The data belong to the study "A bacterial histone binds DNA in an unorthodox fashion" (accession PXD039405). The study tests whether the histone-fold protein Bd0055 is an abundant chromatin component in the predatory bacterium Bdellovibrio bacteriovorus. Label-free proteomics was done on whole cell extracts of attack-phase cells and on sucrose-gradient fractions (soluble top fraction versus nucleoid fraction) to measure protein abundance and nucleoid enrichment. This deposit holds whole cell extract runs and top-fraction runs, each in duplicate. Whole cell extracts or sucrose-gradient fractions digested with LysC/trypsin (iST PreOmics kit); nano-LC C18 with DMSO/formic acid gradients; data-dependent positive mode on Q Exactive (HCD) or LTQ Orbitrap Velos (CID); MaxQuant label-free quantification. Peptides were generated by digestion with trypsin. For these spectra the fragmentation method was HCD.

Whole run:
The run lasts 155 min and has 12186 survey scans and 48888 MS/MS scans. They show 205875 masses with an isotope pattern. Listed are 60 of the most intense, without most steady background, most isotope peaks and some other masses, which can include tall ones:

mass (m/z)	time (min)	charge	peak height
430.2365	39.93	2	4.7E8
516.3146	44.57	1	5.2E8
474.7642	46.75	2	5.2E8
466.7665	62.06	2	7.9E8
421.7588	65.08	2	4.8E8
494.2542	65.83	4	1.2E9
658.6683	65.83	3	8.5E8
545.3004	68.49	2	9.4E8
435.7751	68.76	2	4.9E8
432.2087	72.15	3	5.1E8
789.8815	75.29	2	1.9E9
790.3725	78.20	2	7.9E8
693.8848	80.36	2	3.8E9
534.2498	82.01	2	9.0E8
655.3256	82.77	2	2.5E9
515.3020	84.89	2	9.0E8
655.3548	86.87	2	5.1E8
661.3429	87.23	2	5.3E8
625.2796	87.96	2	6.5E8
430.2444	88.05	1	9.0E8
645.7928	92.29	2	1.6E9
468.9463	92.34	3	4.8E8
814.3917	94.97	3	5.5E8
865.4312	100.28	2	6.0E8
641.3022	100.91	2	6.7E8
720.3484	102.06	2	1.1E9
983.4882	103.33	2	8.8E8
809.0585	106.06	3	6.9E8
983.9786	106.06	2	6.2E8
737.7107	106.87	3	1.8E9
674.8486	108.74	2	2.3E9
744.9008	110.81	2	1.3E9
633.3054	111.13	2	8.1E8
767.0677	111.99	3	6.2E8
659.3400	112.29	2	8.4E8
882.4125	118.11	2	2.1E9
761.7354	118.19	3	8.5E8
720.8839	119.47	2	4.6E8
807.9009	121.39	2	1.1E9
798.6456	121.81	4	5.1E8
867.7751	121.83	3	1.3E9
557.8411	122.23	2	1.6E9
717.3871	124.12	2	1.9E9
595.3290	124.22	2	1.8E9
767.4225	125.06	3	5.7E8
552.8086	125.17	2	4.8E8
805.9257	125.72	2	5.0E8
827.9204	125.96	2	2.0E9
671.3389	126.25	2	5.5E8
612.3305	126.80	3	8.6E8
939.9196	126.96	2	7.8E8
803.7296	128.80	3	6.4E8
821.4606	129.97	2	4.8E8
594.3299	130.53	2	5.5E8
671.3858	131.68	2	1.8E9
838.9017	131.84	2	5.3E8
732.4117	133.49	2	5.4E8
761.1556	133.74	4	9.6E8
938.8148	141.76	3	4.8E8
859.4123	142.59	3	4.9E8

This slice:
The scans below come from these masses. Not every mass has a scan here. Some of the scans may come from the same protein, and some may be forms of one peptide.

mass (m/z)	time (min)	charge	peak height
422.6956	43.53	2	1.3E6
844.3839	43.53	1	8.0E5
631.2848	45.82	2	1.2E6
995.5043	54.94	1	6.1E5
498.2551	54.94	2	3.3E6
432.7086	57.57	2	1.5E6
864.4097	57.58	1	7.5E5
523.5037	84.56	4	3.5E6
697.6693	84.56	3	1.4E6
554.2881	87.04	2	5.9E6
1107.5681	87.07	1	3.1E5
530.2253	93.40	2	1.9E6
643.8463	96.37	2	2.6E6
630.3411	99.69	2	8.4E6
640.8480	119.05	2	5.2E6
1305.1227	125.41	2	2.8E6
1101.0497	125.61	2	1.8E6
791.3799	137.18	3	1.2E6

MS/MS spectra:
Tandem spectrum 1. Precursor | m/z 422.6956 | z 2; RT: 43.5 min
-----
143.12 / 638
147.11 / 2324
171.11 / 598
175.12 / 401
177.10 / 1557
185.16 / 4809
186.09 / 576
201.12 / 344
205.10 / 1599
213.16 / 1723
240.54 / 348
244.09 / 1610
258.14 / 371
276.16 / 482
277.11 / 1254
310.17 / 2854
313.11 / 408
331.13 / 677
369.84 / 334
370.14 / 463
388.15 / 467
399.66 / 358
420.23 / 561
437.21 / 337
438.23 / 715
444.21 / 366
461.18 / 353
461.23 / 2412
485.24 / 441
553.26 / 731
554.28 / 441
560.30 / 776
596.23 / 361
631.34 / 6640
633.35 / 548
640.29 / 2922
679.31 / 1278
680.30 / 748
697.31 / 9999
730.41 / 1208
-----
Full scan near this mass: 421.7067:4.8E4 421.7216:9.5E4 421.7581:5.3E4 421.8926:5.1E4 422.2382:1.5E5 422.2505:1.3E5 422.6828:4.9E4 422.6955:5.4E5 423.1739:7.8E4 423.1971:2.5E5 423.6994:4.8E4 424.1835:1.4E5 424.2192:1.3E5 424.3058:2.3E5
Marked peaks: 147.11: y1, 177.10: a2, 205.10: b2, 244.09: internal DQ, 310.17: y2, 313.11: internal SDQ-H2O, 331.13: internal SDQ, 388.15: internal GSDQ, 420.23: y3-H2O, 438.23: y3, 553.26: y4, 640.29: y5, 679.31: y6-H2O, 697.31: y6
Candidates:
- FGSDQYK 99%
Likely co-fragmented peptide: IVAVGQEK [z=2] - 213.16: b2, 276.16: y2, 461.23: y4, 560.30: y5, 631.34: y6, 730.41: y7

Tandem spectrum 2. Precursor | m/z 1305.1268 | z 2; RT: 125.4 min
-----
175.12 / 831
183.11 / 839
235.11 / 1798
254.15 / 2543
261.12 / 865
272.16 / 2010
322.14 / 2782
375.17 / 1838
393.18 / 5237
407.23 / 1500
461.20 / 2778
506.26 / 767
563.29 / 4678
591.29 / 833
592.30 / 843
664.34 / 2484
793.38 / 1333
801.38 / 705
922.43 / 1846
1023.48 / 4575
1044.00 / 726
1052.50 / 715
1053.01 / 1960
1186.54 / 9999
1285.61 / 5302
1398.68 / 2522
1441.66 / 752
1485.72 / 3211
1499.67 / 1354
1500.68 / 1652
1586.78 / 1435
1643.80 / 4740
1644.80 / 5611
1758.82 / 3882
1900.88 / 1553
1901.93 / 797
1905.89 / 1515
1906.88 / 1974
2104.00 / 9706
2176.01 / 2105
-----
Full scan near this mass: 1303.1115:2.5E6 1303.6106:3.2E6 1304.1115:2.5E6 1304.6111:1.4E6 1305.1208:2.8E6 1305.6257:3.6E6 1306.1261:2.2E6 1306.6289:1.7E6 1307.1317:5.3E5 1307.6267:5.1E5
Marked peaks: 175.12: y1, 183.11: b2-H2O, 235.11: internal AY, 254.15: b3-H2O, 261.12: internal PY, 272.16: b3, 322.14: internal SAY, 393.18: internal SAYA, 506.26: b5, 563.29: y5, 664.34: y6, 793.38: y7, 922.43: y8, 1023.48: b10, 1044.00: y19-NH3²⁺, 1052.50: y19²⁺, 1186.54: y10, 1285.61: y11, 1398.68: y12, 1485.72: y13, 1586.78: b15, 1643.80: y15, 1644.80: y15 isotope, 1758.82: y16, 1905.89: y17, 2104.00: y19
Candidates:
- ISAYAPTFDGTSLVYTEETPYGAR 99%

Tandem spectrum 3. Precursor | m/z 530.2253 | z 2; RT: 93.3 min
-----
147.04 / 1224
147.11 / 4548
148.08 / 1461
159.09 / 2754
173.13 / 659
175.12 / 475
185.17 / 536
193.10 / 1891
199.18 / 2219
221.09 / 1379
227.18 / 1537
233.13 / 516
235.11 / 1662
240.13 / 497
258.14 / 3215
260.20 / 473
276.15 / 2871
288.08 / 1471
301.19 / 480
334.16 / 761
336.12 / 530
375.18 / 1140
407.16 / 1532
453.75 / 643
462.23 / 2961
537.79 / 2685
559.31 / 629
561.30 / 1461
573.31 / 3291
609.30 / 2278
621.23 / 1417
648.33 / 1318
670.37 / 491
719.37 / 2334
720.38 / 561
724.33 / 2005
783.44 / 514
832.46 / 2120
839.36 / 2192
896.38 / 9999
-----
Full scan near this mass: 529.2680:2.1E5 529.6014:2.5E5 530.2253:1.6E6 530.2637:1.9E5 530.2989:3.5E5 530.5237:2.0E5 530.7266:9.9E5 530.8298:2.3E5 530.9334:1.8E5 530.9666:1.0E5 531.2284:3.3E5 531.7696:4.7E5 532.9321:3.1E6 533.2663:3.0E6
Marked peaks: 147.11: y1, 159.09: imm. W, 193.10: a2, 221.09: b2, 258.14: y2-H2O, 276.15: y2, 288.08: internal GDD, 334.16: internal FW, 336.12: b3, 462.23: y3, 609.30: y4, 724.33: y5, 839.36: y6, 896.38: y7
Candidates:
- YGDDFWEK 99%

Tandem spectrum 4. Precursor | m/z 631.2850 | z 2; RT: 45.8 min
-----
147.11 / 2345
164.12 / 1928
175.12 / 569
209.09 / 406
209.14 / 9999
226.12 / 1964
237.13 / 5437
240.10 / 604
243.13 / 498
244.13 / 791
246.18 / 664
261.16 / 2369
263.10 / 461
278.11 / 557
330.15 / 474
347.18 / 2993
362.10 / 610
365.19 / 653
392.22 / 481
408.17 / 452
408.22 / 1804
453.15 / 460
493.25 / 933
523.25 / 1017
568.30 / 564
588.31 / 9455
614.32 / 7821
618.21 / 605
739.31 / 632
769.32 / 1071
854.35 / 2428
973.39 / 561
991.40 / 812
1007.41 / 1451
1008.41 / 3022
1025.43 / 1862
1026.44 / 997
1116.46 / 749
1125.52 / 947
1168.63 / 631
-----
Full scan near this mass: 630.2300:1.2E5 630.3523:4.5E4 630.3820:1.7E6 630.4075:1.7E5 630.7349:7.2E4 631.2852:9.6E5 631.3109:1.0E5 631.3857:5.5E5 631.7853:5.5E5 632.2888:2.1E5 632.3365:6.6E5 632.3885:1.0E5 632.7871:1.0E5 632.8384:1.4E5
Marked peaks: 147.11: y1, 209.14: a2, 237.13: b2, 244.13: y2-NH3, 261.16: y2, 263.10: internal DF, 347.18: b3-H2O, 362.10: internal MDD, 365.19: b3, 408.22: y3, 493.25: b4, 523.25: y4, 739.31: b6, 769.32: y6, 854.35: b7, 1007.41: y8-H2O, 1008.41: y8-NH3, 1025.43: y8
Candidates:
- HVQQMDDFNK 99%

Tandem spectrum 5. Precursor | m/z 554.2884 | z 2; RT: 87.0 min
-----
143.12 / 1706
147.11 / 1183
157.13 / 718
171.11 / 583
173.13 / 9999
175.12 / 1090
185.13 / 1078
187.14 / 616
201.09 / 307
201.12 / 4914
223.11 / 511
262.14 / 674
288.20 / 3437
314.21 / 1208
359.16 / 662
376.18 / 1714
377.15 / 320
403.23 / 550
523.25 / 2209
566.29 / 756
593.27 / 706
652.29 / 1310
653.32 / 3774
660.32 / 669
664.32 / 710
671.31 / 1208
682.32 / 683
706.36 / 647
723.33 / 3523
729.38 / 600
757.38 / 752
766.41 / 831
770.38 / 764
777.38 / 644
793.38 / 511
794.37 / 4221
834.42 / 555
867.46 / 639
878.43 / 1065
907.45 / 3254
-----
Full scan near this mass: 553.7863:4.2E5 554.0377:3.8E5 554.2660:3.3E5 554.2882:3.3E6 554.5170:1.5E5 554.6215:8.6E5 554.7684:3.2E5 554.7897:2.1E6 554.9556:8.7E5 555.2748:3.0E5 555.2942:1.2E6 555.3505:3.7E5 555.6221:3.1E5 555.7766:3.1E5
Marked peaks: 147.11: y1, 157.13: internal LA-CO, 173.13: a2, 185.13: internal LA, 201.09: internal AE, 201.12: b2, 262.14: y2, 314.21: b3, 359.16: y3-NH3, 376.18: y3, 377.15: internal FND, 523.25: y4, 652.29: y5, 723.33: y6, 794.37: y7, 907.45: y8
Candidates:
- SILAAEFNDK 99%

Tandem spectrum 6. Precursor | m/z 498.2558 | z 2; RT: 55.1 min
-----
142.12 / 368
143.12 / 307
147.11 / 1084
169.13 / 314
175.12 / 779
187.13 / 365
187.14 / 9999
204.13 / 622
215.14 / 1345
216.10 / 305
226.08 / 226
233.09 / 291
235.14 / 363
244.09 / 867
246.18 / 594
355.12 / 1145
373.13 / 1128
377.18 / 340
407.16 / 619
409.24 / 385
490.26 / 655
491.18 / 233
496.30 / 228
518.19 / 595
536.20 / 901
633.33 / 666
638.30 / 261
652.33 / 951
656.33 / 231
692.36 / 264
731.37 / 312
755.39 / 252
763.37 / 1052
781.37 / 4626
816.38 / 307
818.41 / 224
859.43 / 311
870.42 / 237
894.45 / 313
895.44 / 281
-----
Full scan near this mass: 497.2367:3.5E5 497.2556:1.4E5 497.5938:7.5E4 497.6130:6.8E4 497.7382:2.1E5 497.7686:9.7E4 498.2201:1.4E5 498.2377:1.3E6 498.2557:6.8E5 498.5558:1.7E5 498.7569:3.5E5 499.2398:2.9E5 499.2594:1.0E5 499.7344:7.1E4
Marked peaks: 147.11: y1, 187.14: a2, 215.14: b2, 216.10: internal EN-CO, 226.08: internal EN-H2O, 244.09: internal EN, 246.18: y2, 355.12: internal ENE-H2O, 373.13: internal ENE, 409.24: y3, 536.20: internal ENEY, 652.33: y5, 781.37: y6, 894.45: y7
Candidates:
- TIENEYVK 99%
Likely co-fragmented peptide: YNESEDVC(cam)HAIR [z=3] - 175.12: y1, 407.16: b3, 496.30: y4, 755.39: y6, 870.42: y7

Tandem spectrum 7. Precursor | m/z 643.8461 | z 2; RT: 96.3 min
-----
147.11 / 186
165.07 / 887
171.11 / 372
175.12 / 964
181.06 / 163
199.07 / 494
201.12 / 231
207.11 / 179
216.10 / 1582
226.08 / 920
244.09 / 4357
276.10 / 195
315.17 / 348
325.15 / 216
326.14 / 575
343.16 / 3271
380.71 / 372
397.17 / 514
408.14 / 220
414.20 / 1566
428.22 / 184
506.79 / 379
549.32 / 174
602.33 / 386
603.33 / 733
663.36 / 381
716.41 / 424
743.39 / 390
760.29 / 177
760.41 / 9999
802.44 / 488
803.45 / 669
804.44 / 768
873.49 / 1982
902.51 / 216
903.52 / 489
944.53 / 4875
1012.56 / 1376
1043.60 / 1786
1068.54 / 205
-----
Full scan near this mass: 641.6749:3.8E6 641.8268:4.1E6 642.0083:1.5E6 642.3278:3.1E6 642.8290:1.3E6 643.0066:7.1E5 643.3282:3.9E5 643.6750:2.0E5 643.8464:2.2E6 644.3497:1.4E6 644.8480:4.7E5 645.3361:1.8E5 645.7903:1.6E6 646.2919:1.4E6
Marked peaks: 171.11: internal VA, 175.12: y1, 216.10: a2, 226.08: b2-H2O, 244.09: b2, 315.17: a3, 325.15: b3-H2O, 326.14: b3-NH3, 343.16: b3, 380.71: y7²⁺, 397.17: b4-NH3, 414.20: b4, 549.32: y5, 663.36: y6, 743.39: y7-NH3, 760.41: y7, 873.49: y8, 944.53: y9, 1043.60: y10
Candidates:
- NEVALPNGFVAR 99%

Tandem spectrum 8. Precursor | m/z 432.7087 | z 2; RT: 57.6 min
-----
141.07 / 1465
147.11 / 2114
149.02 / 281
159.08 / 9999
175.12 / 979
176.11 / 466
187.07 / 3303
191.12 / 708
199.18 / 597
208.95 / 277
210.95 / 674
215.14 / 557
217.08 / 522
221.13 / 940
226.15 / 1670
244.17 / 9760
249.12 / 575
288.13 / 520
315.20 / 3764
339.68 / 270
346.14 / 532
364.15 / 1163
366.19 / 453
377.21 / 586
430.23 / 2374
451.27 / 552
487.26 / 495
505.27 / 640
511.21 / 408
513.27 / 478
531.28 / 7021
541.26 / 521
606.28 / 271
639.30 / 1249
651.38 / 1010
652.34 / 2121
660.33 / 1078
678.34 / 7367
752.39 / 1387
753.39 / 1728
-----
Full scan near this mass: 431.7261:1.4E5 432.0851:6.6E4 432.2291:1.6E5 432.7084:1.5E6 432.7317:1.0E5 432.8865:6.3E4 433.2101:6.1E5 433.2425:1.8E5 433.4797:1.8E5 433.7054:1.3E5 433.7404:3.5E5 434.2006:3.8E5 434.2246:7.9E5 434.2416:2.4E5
Marked peaks: 147.11: y1, 159.08: a2, 187.07: b2, 217.08: internal TD, 221.13: internal FT-CO, 226.15: y2-H2O, 244.17: y2, 249.12: internal FT, 315.20: y3, 339.68: y6²⁺, 346.14: internal FTD-H2O, 364.15: internal FTD, 366.19: y7-H2O²⁺, 430.23: y4, 513.27: y5-H2O, 531.28: y5, 660.33: y6-H2O, 678.34: y6
Candidates:
- DAFTDAPK 99%

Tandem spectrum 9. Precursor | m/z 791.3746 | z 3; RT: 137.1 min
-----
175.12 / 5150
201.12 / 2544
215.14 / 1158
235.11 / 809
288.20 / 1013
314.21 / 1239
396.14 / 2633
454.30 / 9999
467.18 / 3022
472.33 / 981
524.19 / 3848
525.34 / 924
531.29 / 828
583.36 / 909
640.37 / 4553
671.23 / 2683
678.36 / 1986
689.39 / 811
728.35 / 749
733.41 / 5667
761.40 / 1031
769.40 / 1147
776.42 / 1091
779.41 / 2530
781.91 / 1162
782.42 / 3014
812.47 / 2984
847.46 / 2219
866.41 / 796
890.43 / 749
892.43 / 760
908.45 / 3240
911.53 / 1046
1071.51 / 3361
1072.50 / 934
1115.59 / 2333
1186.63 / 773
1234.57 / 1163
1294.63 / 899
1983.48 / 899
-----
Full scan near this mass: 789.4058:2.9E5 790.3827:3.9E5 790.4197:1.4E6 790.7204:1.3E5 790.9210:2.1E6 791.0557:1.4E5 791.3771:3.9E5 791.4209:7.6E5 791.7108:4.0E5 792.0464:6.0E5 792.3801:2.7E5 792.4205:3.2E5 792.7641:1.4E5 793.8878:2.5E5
Marked peaks: 175.12: y1, 215.14: a2, 288.20: y2, 531.29: y4, 678.36: y5, 761.40: y6-H2O, 779.41: y6, 908.45: y7, 1071.51: y8, 1234.57: y9
Candidates:
- ELTGVEFQSFYYETFNELR 90%

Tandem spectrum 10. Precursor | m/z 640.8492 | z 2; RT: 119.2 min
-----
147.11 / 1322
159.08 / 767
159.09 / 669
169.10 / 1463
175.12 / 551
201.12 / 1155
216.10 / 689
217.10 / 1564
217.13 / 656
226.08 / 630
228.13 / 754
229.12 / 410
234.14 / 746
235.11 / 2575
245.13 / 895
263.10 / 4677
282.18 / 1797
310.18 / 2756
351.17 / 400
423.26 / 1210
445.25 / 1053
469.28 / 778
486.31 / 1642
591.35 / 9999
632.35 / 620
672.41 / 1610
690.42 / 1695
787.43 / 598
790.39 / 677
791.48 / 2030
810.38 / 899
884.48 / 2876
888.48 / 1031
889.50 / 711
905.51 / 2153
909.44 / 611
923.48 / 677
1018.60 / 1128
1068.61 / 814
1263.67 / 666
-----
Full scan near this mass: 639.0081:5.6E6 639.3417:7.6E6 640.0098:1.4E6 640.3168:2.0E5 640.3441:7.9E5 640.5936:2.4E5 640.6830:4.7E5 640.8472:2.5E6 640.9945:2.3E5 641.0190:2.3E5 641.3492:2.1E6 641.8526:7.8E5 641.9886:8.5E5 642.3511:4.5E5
Marked peaks: 147.11: y1, 169.10: internal PA, 201.12: internal TV, 216.10: internal NT, 228.13: internal LN, 229.12: internal DL, 235.11: a2, 263.10: b2, 282.18: internal PAI, 310.18: y2, 423.26: y3, 445.25: internal PAIY, 591.35: y5, 690.42: y6, 791.48: y7, 888.48: y8-NH3, 905.51: y8, 1018.60: y9
Candidates:
- FDLNTVPAIYK 99%
Likely co-fragmented peptide: TGSGIWLHAIPDSVPLTR [z=3] - 159.08: b2, 175.12: y1, 486.31: y4, 787.43: y7, 884.48: y8, 923.48: b9, 1068.61: y10

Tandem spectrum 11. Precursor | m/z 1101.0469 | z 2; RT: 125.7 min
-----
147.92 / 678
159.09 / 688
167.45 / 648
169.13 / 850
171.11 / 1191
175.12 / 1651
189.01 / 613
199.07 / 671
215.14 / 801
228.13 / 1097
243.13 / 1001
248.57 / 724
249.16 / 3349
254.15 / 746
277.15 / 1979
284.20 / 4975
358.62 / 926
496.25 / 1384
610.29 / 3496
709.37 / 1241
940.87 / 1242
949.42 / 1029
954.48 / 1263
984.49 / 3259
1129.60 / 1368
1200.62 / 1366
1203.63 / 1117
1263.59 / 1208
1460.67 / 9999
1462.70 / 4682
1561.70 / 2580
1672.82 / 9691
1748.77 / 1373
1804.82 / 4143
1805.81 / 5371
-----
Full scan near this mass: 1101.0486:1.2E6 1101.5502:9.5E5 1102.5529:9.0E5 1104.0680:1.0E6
Marked peaks: 171.11: b2, 175.12: y1, 228.13: internal LGG, 284.20: b3, 496.25: y4, 610.29: y5, 709.37: y6, 984.49: y8, 1460.67: y12, 1561.70: y13, 1804.82: y16
Candidates:
- GILLGGETPTYDQFVNGTYR 99%

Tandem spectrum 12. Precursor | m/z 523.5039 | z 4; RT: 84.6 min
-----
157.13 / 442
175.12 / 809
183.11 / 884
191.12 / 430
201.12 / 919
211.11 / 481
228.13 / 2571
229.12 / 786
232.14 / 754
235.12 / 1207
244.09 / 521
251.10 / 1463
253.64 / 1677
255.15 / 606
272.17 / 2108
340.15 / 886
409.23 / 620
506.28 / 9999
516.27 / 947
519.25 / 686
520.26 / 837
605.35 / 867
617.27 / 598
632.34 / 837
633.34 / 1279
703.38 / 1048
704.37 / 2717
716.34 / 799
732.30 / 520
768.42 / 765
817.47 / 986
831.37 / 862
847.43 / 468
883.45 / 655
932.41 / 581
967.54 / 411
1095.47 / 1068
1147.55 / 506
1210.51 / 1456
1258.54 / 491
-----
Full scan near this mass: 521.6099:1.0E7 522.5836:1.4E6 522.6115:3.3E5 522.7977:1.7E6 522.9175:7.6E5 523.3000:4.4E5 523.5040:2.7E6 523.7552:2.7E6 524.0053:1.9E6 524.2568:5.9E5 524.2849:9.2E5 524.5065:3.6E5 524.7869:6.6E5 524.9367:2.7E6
Marked peaks: 175.12: y1, 201.12: a2, 211.11: b2-H2O, 229.12: b2, 235.12: internal PH, 251.10: internal YS, 253.64: y4²⁺, 255.15: y2-NH3, 272.17: y2, 409.23: y3, 506.28: y4, 519.25: y13³⁺, 605.35: y5, 768.42: y6, 883.45: y7, 1147.55: y9
Candidates:
- IDYSGTHAVYTDYVPHPR 99%

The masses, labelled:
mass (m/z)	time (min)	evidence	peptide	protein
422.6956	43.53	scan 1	FGSDQYK	Uncharacterized protein (Q6MN17)
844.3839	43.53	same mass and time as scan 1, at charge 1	FGSDQYK	Uncharacterized protein (Q6MN17)
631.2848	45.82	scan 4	HVQQMDDFNK	Uncharacterized protein (Q6MN17)
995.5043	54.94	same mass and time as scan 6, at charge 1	TIENEYVK	Uncharacterized protein (Q6MN17)
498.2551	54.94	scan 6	TIENEYVK	Uncharacterized protein (Q6MN17)
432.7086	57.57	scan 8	DAFTDAPK	Uncharacterized protein (Q6MN17)
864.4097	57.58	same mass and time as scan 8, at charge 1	DAFTDAPK	Uncharacterized protein (Q6MN17)
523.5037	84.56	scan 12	IDYSGTHAVYTDYVPHPR	Uncharacterized protein (Q6MN17)
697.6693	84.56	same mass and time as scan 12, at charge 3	IDYSGTHAVYTDYVPHPR	Uncharacterized protein (Q6MN17)
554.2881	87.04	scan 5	SILAAEFNDK	Uncharacterized protein (Q6MN17)
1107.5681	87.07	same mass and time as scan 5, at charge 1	SILAAEFNDK	Uncharacterized protein (Q6MN17)
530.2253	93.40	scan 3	YGDDFWEK	Uncharacterized protein (Q6MN17)
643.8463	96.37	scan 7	NEVALPNGFVAR	Uncharacterized protein (Q6MN17)
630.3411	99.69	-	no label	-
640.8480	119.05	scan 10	FDLNTVPAIYK	Uncharacterized protein (Q6MN17)
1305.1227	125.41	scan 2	ISAYAPTFDGTSLVYTEETPYGAR	Uncharacterized protein (Q6MN17)
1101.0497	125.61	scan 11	GILLGGETPTYDQFVNGTYR	Uncharacterized protein (Q6MN17)
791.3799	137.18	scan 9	ELTGVEFQSFYYETFNELR	Uncharacterized protein (Q6MN17)

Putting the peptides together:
- Scans 1, 2, 3, 4, 5, 6, 7, 8, 9, 10, 11 and 12: 12 peptides of Uncharacterized protein (Bd1448, Q6MN17). These scans cover residues 37-44, 87-98, 131-140, 196-215, 236-243, 263-281, 287-294, 315-325, 346-363, 402-411, 465-471 and 521-544 of its 943 residues.